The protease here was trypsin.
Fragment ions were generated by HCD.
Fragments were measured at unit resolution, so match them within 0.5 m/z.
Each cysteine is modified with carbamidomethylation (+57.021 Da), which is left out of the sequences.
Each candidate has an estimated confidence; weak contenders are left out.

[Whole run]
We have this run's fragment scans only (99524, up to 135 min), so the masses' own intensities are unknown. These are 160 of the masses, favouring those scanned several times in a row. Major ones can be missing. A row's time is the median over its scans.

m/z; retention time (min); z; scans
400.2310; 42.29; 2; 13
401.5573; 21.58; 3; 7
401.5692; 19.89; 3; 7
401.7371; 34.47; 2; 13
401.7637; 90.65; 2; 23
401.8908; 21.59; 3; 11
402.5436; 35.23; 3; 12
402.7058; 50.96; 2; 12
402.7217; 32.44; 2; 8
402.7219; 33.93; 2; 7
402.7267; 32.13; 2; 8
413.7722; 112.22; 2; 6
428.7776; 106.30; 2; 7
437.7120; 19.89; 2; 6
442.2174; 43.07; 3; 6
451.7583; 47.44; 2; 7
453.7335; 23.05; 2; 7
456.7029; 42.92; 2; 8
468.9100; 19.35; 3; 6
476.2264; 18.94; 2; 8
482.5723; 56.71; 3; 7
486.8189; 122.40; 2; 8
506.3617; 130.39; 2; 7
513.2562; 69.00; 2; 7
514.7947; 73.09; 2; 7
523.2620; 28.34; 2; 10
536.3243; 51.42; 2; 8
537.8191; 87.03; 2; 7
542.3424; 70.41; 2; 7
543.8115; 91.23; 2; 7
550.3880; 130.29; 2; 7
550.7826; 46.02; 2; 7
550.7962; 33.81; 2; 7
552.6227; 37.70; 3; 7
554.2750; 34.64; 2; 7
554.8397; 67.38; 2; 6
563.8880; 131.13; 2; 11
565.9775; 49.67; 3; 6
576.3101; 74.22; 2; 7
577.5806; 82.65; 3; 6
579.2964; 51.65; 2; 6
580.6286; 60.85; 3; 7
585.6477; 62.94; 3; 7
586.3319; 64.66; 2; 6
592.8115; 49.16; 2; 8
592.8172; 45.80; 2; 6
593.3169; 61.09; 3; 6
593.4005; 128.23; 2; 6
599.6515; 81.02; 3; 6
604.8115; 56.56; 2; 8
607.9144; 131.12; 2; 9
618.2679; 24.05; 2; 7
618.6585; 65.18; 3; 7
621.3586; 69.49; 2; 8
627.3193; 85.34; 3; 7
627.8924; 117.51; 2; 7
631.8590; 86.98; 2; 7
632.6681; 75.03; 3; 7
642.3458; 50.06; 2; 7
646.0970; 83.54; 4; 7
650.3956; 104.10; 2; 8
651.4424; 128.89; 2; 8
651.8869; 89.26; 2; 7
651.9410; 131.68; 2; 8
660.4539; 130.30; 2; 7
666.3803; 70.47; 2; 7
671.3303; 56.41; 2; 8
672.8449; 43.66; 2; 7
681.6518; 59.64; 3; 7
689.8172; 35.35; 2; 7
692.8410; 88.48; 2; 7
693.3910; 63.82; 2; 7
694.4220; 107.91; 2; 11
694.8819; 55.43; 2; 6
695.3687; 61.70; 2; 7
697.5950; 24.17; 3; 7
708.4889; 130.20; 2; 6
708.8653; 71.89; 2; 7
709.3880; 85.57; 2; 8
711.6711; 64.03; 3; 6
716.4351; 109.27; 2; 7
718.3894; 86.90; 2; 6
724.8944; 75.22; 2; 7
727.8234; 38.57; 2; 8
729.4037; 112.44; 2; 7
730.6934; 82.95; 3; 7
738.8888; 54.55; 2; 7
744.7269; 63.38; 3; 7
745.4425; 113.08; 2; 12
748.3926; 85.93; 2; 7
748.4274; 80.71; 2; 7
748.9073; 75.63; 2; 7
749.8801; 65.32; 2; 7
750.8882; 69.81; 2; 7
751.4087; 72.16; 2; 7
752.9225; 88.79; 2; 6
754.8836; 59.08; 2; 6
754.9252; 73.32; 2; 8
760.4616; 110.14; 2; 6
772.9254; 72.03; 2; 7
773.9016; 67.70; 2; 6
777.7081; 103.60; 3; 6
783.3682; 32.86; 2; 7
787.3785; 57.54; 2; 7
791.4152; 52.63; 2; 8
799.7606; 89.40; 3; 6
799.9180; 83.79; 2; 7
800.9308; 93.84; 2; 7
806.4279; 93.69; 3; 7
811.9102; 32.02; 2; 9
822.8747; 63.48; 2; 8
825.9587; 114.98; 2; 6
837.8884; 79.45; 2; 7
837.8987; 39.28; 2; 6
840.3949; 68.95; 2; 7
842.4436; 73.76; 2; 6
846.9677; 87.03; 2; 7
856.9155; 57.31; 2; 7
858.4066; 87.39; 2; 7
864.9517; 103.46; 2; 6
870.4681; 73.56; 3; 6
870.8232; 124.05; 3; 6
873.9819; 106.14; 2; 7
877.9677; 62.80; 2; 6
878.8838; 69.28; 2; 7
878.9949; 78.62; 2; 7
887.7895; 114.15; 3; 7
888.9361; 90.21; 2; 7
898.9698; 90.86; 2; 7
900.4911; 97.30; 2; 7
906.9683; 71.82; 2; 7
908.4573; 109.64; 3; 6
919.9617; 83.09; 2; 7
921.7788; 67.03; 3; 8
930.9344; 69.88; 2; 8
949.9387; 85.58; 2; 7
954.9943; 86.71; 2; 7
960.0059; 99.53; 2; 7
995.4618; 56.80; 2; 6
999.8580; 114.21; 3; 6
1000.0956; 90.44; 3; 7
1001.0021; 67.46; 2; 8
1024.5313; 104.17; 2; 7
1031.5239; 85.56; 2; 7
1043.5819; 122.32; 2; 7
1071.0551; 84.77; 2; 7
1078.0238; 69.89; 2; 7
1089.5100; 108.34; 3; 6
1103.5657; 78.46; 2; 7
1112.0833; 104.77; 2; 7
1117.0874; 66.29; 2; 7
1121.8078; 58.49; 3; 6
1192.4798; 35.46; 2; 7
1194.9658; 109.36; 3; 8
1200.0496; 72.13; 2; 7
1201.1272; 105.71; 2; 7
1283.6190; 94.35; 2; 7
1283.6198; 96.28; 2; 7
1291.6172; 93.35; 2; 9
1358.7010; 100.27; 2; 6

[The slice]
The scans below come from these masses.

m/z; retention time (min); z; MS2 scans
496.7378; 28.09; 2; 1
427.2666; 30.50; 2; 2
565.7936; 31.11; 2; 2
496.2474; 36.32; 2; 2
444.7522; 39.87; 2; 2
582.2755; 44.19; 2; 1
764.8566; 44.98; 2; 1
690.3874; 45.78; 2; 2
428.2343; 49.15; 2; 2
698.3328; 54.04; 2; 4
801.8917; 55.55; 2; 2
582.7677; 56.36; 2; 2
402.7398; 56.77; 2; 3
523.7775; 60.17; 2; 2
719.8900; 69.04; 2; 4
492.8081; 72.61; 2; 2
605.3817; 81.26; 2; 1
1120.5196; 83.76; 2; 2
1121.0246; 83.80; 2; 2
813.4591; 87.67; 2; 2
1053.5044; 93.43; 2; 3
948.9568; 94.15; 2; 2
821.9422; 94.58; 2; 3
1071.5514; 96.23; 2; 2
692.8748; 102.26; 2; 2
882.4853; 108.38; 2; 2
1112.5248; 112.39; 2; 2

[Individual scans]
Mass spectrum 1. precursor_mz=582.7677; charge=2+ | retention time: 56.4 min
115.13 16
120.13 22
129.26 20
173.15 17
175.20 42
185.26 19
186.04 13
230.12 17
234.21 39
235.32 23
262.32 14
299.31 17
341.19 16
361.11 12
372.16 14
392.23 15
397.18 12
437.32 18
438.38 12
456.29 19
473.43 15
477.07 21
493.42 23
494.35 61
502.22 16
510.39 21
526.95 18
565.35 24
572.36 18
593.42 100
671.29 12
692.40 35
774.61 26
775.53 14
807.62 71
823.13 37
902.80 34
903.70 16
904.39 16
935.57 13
Call: N[+0.9840]GGQDVVGFDR
Confidence in the match: 95%
Lower-ranked matches: none
Matched peaks:
F immonium	120.13
b2	173.15
y1	175.20
b3	230.12
b4-NH3	341.19
y3	437.32
b5-NH3	456.29
y4	494.35
b6	572.36
y5	593.42
b7	671.29
y6	692.40
y7	807.62
y8	935.57

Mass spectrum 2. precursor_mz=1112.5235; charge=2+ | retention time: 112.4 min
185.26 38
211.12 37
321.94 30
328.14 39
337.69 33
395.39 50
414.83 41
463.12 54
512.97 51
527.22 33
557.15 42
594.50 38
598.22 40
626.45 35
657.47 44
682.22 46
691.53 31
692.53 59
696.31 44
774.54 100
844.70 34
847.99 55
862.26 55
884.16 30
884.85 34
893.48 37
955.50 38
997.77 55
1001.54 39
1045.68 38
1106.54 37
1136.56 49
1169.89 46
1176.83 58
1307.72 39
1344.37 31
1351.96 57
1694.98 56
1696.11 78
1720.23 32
Call: VEVTTPEEYMGDVIGDLNSR
Confidence in the match: 90%
Lower-ranked matches: none
Matched peaks:
b3	328.14
y7	774.54
y15 2+	847.99
y10	1045.68
y11	1176.83
y15	1694.98

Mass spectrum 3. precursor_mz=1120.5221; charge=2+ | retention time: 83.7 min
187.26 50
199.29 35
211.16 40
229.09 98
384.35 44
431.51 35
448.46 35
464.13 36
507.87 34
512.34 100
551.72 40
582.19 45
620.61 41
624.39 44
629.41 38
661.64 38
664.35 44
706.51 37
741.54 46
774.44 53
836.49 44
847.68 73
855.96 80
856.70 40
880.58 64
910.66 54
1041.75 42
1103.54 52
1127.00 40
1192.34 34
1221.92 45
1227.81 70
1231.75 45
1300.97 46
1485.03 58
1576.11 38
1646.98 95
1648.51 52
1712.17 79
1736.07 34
Relative to scan 2, this peptide measures about 16.00 Da heavier. Shared peaks include scan 2's y7. Shifted by that mass, divided by the ion's charge: scan 2's y11 to 1192.34, y15 2+ to 855.96.
Call: VEVTTPEEYM[+15.9949]GDVIGDLNSR
Confidence in the match: 90%
Lower-ranked matches: none
Matched peaks:
b2-H2O	211.16
b2	229.09
b5-H2O	512.34
y7	774.44
y15 2+	855.96
y11	1192.34

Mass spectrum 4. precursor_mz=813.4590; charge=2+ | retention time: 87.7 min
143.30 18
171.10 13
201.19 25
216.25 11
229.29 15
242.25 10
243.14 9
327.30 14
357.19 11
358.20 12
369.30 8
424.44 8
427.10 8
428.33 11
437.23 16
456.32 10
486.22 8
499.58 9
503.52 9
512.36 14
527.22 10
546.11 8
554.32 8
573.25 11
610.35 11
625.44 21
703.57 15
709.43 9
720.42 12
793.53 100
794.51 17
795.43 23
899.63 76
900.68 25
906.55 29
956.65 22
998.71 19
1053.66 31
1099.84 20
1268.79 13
Call: VAADGLTVPVSLDLQK
Confidence in the match: 99%
Lower-ranked matches: none
Matched peaks:
a2	143.30
b2	171.10
b3	242.25
b4	357.19
y4	503.52
b6	527.22
b7-H2O	610.35
y6	703.57
b8-H2O	709.43
y8	899.63
y8 isotope	900.68
y9	998.71
y10	1099.84

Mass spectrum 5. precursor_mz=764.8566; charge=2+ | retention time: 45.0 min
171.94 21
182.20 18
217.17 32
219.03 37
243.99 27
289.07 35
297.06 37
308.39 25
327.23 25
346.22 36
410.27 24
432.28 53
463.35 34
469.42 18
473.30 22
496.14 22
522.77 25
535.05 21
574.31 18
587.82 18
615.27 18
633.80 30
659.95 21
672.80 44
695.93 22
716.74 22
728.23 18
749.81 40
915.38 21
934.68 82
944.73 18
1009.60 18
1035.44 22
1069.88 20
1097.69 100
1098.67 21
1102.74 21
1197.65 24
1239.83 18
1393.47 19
Call: M[+15.9949]ANVYTAEATATGGR
Confidence in the match: 90%
Lower-ranked matches: none
Matched peaks:
b2	219.03
y3	289.07
y7-H2O 2+	308.39
b4	432.28
y10	934.68
y11	1097.69
y11 isotope	1098.67

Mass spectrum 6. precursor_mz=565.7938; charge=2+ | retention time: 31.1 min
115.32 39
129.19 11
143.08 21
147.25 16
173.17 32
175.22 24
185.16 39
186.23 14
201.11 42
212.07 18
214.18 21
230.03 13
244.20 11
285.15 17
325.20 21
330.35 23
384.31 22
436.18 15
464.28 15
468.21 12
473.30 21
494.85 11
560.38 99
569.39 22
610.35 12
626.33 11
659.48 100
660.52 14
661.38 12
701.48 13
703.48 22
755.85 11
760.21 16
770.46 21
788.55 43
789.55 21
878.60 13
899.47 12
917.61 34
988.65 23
Call: AAAEEVSAQVR
Confidence in the match: 99%
Lower-ranked matches: none
Matched peaks:
a2	115.32
b2	143.08
y1	175.22
b3	214.18
b4-H2O	325.20
y6 2+	330.35
y3-H2O	384.31
y4	473.30
y9 2+	494.85
y5	560.38
y6	659.48
y6 isotope	660.52
a8	701.48
y7-H2O	770.46
y7	788.55
y7 isotope	789.55
y8	917.61
y9	988.65

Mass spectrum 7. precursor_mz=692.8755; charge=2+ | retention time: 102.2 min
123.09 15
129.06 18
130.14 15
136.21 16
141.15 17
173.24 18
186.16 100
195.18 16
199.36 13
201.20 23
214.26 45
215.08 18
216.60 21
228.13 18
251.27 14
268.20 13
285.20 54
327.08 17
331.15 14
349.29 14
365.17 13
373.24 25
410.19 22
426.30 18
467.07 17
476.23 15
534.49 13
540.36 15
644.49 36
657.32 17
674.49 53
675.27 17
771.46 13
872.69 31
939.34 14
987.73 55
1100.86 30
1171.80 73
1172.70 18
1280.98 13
Call: NVALDLDDLLQR
Confidence in the match: 90%
Lower-ranked matches: none
Matched peaks:
a2	186.16
b2	214.26
b3-NH3	268.20
b3	285.20
y5	644.49
y7	872.69
y8	987.73
y9	1100.86
y10	1171.80
y10 isotope	1172.70

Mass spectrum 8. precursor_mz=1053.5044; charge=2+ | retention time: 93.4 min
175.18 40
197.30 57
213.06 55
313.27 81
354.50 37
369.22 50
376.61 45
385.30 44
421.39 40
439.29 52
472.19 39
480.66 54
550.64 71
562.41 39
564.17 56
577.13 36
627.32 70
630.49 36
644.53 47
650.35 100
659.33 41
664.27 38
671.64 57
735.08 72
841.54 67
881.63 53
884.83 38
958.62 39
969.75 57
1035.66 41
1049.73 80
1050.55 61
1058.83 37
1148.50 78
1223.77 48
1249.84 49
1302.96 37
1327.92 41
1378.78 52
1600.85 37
Call: VAGISANDETVGQEIASAMDK
Confidence in the match: 90%
Lower-ranked matches: none
Matched peaks:
b10	958.62
y10	1049.73
y10 isotope	1050.55
y11	1148.50
y12	1249.84
y13	1378.78

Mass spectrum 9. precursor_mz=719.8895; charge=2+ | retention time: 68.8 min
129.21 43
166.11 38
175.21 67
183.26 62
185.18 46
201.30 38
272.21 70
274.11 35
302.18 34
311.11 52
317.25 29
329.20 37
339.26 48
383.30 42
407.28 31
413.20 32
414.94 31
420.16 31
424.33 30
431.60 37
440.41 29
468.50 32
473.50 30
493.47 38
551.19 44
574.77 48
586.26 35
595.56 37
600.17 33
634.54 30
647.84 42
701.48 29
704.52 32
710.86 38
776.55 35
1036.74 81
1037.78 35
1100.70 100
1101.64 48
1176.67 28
Call: LGPAPEVM[+15.9949]LSGVPR
Confidence in the match: 90%
Lower-ranked matches: none
Matched peaks:
y1	175.21
y2	272.21
b4	339.26
y10 2+	551.19
precursor-H2O 2+	710.86
y10	1100.70
y10 isotope	1101.64

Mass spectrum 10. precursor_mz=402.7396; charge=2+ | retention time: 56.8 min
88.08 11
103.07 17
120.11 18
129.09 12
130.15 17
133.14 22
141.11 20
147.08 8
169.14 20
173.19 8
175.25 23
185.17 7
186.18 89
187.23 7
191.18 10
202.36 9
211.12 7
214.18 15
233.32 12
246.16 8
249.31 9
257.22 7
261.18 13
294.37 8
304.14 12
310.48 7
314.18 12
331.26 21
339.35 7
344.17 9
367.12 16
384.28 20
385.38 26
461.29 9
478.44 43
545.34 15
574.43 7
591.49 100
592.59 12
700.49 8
Call: NVLFGVR
Confidence in the match: 95%
Lower-ranked matches: none
Matched peaks:
F immonium	120.11
y1	175.25
a2	186.18
b2	214.18
y2-NH3	257.22
b3-NH3	310.48
y3	331.26
y4-NH3	461.29
y4	478.44
y5-NH3	574.43
y5	591.49
y5 isotope	592.59

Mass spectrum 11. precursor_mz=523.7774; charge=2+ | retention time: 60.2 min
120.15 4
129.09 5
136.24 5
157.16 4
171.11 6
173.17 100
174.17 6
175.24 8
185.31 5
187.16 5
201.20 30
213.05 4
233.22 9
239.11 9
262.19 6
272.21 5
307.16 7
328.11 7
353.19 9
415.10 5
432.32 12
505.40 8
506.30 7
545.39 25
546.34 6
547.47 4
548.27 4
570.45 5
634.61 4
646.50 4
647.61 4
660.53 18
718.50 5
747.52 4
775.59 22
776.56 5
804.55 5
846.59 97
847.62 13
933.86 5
Call: SIADDLGVTR
Confidence in the match: 99%
Lower-ranked matches: none
Matched peaks:
y1-H2O	157.16
a2	173.17
y1	175.24
b2	201.20
b3	272.21
y4	432.32
y5	545.39
y5 isotope	546.34
y6	660.53
y7	775.59
y7 isotope	776.56
y8	846.59
y8 isotope	847.62

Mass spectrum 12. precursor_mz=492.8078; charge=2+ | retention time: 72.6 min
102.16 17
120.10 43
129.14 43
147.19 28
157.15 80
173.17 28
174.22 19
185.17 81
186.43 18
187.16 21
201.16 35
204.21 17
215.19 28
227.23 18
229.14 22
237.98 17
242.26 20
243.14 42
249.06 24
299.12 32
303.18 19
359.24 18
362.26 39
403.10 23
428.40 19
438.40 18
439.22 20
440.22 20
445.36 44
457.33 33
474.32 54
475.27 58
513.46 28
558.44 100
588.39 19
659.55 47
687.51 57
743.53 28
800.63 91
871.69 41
Call: LALELGQLK
Confidence in the match: 99%
Lower-ranked matches: none
Matched peaks:
y1-H2O	129.14
y1	147.19
a2	157.15
b2	185.17
y2-H2O	242.26
y4	445.36
y5	558.44
y6	687.51
y7	800.63
y8	871.69

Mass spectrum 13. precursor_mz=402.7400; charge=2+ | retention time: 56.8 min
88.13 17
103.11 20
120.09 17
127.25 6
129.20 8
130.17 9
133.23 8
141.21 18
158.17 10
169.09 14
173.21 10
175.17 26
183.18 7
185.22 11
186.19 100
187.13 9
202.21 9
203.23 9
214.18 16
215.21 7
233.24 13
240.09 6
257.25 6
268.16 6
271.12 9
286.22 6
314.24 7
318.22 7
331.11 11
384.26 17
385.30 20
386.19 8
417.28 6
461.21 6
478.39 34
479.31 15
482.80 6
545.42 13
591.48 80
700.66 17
Same precursor as scan 10 and at about the same time. Recurring here: that scan's b2, y1, y3, y4 and y5.
Call: NVLFGVR
Confidence in the match: 95%
Lower-ranked matches: none
Matched peaks:
F immonium	120.09
y1-NH3	158.17
y1	175.17
a2	186.19
b2	214.18
y2-NH3	257.25
y3-NH3	314.24
y3	331.11
y4-NH3	461.21
y4	478.39
y4 isotope	479.31
y5	591.48

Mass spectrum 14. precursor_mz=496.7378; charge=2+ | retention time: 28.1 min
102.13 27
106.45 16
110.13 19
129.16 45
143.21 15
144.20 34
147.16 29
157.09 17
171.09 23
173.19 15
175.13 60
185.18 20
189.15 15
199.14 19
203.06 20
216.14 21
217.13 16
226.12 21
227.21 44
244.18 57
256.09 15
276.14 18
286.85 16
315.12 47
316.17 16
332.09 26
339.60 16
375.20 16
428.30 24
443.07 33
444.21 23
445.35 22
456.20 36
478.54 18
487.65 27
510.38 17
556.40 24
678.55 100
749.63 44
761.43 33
Call: NEAPASFEK
Confidence in the match: 99%
Lower-ranked matches: none
Matched peaks:
y1-H2O	129.16
y1	147.16
a2	216.14
b2-H2O	226.12
b2-NH3	227.21
b2	244.18
y2	276.14
b3	315.12
y7 2+	375.20
precursor-H2O 2+	487.65
y4	510.38
y6	678.55
y7	749.63

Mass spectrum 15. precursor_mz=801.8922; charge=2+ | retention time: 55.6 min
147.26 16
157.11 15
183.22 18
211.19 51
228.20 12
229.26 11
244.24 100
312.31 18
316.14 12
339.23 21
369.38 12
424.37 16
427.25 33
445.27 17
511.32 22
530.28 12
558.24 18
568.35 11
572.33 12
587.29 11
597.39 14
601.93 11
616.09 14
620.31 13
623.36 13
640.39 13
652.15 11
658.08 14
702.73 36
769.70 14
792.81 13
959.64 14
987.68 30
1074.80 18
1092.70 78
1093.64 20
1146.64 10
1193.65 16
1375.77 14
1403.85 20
Call: AQPLTPEQDAEFTR
Confidence in the match: 90%
Lower-ranked matches: none
Matched peaks:
y1-H2O	157.11
b2-NH3	183.22
b5	511.32
y10 2+	597.39
y5	623.36
y12 2+	702.73
precursor-H2O 2+	792.81
y9	1092.70
y9 isotope	1093.64
y10	1193.65
y12	1403.85

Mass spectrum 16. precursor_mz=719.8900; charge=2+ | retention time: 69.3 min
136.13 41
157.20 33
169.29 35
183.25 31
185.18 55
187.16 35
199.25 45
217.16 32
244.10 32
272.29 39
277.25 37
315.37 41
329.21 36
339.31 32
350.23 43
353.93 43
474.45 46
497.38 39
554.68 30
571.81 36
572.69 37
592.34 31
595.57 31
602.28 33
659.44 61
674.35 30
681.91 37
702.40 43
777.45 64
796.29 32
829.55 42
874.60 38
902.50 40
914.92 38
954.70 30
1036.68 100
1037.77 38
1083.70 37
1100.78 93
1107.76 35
Same precursor as scan 9. The peaks in common include that scan's b4, y2 and y10.
Call: LGPAPEVM[+15.9949]LSGVPR
Confidence in the match: 60%
Lower-ranked matches: none
Matched peaks:
y1-H2O	157.20
y2	272.29
b4	339.31
y8	874.60
y10	1100.78

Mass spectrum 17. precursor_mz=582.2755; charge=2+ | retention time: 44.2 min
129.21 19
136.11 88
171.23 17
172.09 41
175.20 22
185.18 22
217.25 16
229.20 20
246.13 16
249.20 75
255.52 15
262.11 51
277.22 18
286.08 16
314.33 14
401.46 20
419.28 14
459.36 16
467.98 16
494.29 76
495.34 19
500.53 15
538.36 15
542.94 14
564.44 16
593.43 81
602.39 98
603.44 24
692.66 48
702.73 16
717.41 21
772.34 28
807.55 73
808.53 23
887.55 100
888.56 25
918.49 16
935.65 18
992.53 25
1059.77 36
Compared with scan 1, the neutral mass is about 0.98 Da lighter. The peaks in common include scan 1's y1, y4, y5, y6, y7 and y8.
Call: NGGQDVVGFDR
Confidence in the match: 99%
Lower-ranked matches: none
Matched peaks:
b2	172.09
y1	175.20
b3	229.20
y3-H2O	419.28
y8-H2O 2+	459.36
y4	494.29
y4 isotope	495.34
y5	593.43
y6	692.66
y7	807.55
y7 isotope	808.53
y8-NH3	918.49
y8	935.65
y9	992.53

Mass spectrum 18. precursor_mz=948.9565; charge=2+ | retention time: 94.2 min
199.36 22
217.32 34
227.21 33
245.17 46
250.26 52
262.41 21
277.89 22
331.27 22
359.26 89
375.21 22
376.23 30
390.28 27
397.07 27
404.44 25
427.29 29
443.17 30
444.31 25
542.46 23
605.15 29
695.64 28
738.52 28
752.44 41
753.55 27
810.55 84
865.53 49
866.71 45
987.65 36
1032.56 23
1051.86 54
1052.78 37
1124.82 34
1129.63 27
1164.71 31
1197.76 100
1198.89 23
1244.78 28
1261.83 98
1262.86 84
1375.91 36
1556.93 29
Call: NYPFNPLWIM[+15.9949]SQSGAR
Confidence in the match: 99%
Lower-ranked matches: none
Matched peaks:
a2	250.26
b3	375.21
y4	390.28
y6	605.15
y7	752.44
y14 2+	810.55
y8	865.53
b8	1032.56
y9	1051.86
y9 isotope	1052.78
y10	1164.71
y11-NH3	1244.78
y11	1261.83
y11 isotope	1262.86
y12	1375.91

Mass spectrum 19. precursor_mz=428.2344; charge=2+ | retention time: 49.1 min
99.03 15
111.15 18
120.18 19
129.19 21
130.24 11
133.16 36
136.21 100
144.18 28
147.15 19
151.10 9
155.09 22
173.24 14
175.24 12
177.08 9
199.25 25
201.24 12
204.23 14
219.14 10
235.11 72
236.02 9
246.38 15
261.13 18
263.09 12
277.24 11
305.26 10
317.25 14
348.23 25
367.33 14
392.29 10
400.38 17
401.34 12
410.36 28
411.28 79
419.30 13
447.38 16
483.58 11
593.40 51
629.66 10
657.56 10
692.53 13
Call: YVFEAVK
Confidence in the match: 99%
Lower-ranked matches: none
Matched peaks:
F immonium	120.18
y1-H2O	129.19
y1	147.15
a2	235.11
y2	246.38
b2	263.09
y3	317.25
b3-H2O	392.29
b3	410.36
precursor-H2O 2+	419.30
y5	593.40
y6	692.53

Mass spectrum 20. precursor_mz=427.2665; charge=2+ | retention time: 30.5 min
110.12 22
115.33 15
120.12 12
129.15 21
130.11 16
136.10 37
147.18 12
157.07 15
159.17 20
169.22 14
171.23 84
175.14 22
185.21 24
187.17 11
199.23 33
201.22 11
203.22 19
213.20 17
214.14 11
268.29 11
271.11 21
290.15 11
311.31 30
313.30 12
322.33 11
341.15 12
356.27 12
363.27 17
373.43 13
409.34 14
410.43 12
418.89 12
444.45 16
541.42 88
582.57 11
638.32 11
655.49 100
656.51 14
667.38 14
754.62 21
Call: VVNPAVVR
Confidence in the match: 99%
Lower-ranked matches: none
Matched peaks:
a2	171.23
y1	175.14
b2	199.23
b3	313.30
y3-NH3	356.27
y3	373.43
y4	444.45
y5	541.42
y6	655.49
y6 isotope	656.51
y7	754.62

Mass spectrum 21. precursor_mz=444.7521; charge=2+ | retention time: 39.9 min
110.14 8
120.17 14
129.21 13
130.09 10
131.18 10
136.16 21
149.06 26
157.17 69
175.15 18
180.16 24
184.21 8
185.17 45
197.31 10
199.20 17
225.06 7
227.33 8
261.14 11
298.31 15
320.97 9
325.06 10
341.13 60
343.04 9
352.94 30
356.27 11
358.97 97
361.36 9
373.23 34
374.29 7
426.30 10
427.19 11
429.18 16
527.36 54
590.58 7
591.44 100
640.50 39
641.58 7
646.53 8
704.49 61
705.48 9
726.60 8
Call: ALIM[+15.9949]APTR
Confidence in the match: 99%
Lower-ranked matches: none
Matched peaks:
a2 or y1-H2O	157.17
y1	175.15
b2	185.17
b3	298.31
y6 2+	352.94
y3-NH3	356.27
y3	373.23
y3 isotope	374.29
y4-H2O	426.30
y4-NH3 or b4-H2O	427.19
y5	591.44
y6	704.49
y6 isotope	705.48

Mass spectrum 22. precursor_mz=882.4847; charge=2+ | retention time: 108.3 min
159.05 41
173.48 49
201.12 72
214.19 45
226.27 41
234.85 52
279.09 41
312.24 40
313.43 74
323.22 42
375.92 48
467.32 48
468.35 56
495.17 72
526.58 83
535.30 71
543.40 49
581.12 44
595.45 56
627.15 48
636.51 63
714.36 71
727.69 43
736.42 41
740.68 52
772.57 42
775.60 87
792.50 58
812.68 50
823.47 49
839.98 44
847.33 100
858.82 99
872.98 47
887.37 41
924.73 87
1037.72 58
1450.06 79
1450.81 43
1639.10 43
Call: EGGAPVDTIIALAVGPQR
Confidence in the match: 25%
Lower-ranked matches: none
Matched peaks:
a2	159.05
b3-H2O	226.27
b8	727.69
y7	740.68
y9	924.73
y10	1037.72
y14	1450.06

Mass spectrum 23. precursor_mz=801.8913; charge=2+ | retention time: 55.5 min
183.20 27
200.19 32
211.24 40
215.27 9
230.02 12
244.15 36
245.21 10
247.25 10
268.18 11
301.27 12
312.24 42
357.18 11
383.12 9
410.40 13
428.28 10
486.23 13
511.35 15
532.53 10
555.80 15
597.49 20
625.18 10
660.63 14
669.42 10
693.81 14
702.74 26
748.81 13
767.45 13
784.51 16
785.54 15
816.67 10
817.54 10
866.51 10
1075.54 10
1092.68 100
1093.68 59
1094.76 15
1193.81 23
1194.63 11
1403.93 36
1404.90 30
The same precursor as scan 15 and at about the same time. Recurring here: that scan's b5, y9, y10, y10 2+, y12 and y12 2+.
Call: AQPLTPEQDAEFTR
Confidence in the match: 90%
Lower-ranked matches: none
Matched peaks:
b2-NH3	183.20
b2	200.19
b4	410.40
b5	511.35
y10 2+	597.49
y12 2+	702.74
y7	866.51
y9-NH3	1075.54
y9	1092.68
y9 isotope	1093.68
y10	1193.81
y10 isotope	1194.63
y12	1403.93
y12 isotope	1404.90

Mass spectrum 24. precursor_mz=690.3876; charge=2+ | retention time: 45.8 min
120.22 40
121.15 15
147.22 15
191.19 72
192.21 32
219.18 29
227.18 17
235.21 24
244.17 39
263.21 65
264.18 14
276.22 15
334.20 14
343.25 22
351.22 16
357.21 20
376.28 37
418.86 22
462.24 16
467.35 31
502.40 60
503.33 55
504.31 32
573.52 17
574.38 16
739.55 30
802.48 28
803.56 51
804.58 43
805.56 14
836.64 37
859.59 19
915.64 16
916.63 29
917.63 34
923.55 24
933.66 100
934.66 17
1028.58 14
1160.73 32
Call: VYLAPPPPAQAQK
Confidence in the match: 99%
Lower-ranked matches: none
Matched peaks:
y1	147.22
a2	235.21
b2	263.21
b3	376.28
y8 2+	418.86
y9 2+	467.35
y7	739.55
y8	836.64
y9-H2O	915.64
y9-NH3	916.63
y9	933.66
y9 isotope	934.66

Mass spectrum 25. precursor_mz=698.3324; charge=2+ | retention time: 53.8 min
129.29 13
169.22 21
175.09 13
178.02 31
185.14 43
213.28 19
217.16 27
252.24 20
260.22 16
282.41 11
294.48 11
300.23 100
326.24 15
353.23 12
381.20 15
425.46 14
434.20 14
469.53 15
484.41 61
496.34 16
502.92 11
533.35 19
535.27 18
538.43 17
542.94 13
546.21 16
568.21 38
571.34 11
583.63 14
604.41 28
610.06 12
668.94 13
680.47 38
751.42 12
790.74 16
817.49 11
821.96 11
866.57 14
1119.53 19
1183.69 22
Call: VLSETDFAPNM[+15.9949]R
Confidence in the match: 99%
Lower-ranked matches: none
Matched peaks:
y1	175.09
a2	185.14
b2	213.28
b3-H2O	282.41
b3	300.23
y8 2+	484.41
y4	533.35
y5	604.41
y6	751.42
y7	866.57
y10	1183.69

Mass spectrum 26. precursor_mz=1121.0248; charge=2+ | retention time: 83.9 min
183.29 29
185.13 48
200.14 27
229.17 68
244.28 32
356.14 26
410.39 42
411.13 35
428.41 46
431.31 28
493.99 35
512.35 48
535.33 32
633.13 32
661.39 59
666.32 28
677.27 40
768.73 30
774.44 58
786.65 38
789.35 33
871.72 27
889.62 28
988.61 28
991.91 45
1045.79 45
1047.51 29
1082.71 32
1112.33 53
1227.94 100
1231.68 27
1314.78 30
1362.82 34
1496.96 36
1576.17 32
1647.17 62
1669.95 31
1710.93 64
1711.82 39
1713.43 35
Call: VEVTTPEEYM[+15.9949]GDVIGDLNSR with an M+1 precursor
Confidence in the match: 90%
Lower-ranked matches: none
Matched peaks:
b2	229.17
b5-H2O	512.35
y6	661.39
y7	774.44
y9	988.61
y15	1710.93
y15 isotope	1711.82

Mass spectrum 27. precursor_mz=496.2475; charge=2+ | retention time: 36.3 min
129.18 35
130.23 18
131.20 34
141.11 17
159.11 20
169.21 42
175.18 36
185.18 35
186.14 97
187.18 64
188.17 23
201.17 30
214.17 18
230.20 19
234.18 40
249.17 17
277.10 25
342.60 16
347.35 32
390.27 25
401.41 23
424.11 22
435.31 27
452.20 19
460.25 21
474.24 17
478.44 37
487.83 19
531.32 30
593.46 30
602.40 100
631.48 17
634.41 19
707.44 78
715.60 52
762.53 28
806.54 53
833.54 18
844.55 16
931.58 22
Call: ANVNDMISK
Confidence in the match: 99%
Lower-ranked matches: none
Matched peaks:
y1-H2O	129.18
b2-NH3	169.21
b2	186.14
y2	234.18
y3	347.35
y4	478.44
y5	593.46
y6	707.44
y7	806.54

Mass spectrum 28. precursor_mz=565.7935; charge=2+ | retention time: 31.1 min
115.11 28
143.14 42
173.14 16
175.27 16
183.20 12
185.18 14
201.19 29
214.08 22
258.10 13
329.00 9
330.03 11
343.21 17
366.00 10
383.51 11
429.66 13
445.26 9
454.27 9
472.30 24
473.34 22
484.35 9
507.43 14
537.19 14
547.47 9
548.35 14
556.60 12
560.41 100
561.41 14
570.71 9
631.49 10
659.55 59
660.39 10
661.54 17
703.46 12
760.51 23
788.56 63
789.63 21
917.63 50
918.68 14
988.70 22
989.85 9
The same precursor as scan 6 and at about the same time. The peaks in common include scan 6's b3, y1, y4, y5, y6, y7, y8 and y9.
Call: AAAEEVSAQVR
Confidence in the match: 99%
Lower-ranked matches: none
Matched peaks:
a2	115.11
b2	143.14
y1	175.27
b3	214.08
b4	343.21
b5-H2O	454.27
b5	472.30
y4	473.34
y5	560.41
y5 isotope	561.41
y6	659.55
y6 isotope	660.39
y7	788.56
y7 isotope	789.63
y8	917.63
y8 isotope	918.68
y9	988.70
y9 isotope	989.85

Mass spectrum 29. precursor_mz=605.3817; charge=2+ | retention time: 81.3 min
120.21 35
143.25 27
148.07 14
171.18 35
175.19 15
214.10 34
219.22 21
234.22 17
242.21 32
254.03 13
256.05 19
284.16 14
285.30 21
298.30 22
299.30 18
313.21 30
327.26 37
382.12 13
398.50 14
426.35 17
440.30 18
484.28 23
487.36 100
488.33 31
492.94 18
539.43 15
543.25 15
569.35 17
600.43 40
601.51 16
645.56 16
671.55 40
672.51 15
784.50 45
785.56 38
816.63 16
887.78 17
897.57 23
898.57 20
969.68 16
Call: VAAALLALPGVSK
Confidence in the match: 99%
Lower-ranked matches: none
Matched peaks:
a2	143.25
b2	171.18
a3	214.10
y2	234.22
b3	242.21
a4	285.30
b4	313.21
b5	426.35
y5	487.36
y5 isotope	488.33
b6	539.43
y6	600.43
y6 isotope	601.51
y7	671.55
y7 isotope	672.51
y8	784.50
y9	897.57

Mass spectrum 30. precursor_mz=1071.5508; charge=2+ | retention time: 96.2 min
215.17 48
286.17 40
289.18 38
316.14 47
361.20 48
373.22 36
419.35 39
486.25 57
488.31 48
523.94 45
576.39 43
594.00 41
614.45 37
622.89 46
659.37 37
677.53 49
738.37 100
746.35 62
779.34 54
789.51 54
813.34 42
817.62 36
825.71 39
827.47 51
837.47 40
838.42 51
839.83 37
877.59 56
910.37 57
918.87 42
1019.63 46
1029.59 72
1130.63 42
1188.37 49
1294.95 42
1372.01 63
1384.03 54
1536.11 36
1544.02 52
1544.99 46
Call: AVDEALTAQLTQLAQTDPEK
Confidence in the match: 90%
Lower-ranked matches: none
Matched peaks:
b3	286.17
y3	373.22
b5	486.25
y4	488.31
y9	1029.59
y10	1130.63
y14	1544.02
y14 isotope	1544.99

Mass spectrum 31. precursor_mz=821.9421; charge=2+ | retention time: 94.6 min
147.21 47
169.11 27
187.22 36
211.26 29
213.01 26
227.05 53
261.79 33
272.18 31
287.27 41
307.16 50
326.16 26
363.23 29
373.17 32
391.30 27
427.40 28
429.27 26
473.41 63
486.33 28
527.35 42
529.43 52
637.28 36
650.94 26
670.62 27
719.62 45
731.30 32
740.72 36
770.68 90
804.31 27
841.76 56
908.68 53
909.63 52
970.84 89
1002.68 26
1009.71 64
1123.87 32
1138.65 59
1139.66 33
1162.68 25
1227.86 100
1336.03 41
Call: ADTQGSLEAIQGILAR
Confidence in the match: 90%
Lower-ranked matches: none
Matched peaks:
b2-H2O	169.11
b2	187.22
b5	473.41
y5	529.43
y7	770.68
y8	841.76
y9	970.84
y12	1227.86

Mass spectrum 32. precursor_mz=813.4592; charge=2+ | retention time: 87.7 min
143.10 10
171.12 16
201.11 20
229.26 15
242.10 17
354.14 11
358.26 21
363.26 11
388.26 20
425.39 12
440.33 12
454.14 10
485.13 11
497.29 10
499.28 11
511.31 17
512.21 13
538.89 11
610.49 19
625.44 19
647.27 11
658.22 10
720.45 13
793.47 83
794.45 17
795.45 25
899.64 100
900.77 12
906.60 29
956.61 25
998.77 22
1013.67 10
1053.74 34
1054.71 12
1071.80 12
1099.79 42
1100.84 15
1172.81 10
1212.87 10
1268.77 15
Same precursor as scan 4 and at about the same time. The peaks in common include that scan's b2, b3, y8, y9 and y10.
Call: VAADGLTVPVSLDLQK
Confidence in the match: 90%
Lower-ranked matches: none
Matched peaks:
a2	143.10
b2	171.12
b3	242.10
y3	388.26
a6	499.28
b7-H2O	610.49
y8	899.64
y8 isotope	900.77
y9	998.77
y10	1099.79
y10 isotope	1100.84
y11	1212.87

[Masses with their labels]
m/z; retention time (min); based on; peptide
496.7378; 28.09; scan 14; NEAPASFEK
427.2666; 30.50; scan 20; VVNPAVVR
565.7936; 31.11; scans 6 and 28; AAAEEVSAQVR
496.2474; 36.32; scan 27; ANVNDMISK
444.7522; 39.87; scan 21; ALIM[+15.9949]APTR
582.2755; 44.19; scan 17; NGGQDVVGFDR
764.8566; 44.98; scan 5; M[+15.9949]ANVYTAEATATGGR
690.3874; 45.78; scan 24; VYLAPPPPAQAQK
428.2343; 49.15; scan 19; YVFEAVK
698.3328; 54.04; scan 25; VLSETDFAPNM[+15.9949]R
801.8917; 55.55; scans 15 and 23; AQPLTPEQDAEFTR
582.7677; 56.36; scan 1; N[+0.9840]GGQDVVGFDR
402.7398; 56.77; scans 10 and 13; NVLFGVR
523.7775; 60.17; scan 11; SIADDLGVTR
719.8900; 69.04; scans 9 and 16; LGPAPEVM[+15.9949]LSGVPR
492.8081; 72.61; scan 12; LALELGQLK
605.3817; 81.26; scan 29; VAAALLALPGVSK
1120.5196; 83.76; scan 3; VEVTTPEEYM[+15.9949]GDVIGDLNSR
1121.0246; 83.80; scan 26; VEVTTPEEYM[+15.9949]GDVIGDLNSR with an M+1 precursor
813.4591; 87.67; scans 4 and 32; VAADGLTVPVSLDLQK
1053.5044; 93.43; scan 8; VAGISANDETVGQEIASAMDK
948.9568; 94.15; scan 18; NYPFNPLWIM[+15.9949]SQSGAR
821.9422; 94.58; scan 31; ADTQGSLEAIQGILAR
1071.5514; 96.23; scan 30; AVDEALTAQLTQLAQTDPEK
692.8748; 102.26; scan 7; NVALDLDDLLQR
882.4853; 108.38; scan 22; EGGAPVDTIIALAVGPQR (only a guess)
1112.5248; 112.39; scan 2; VEVTTPEEYMGDVIGDLNSR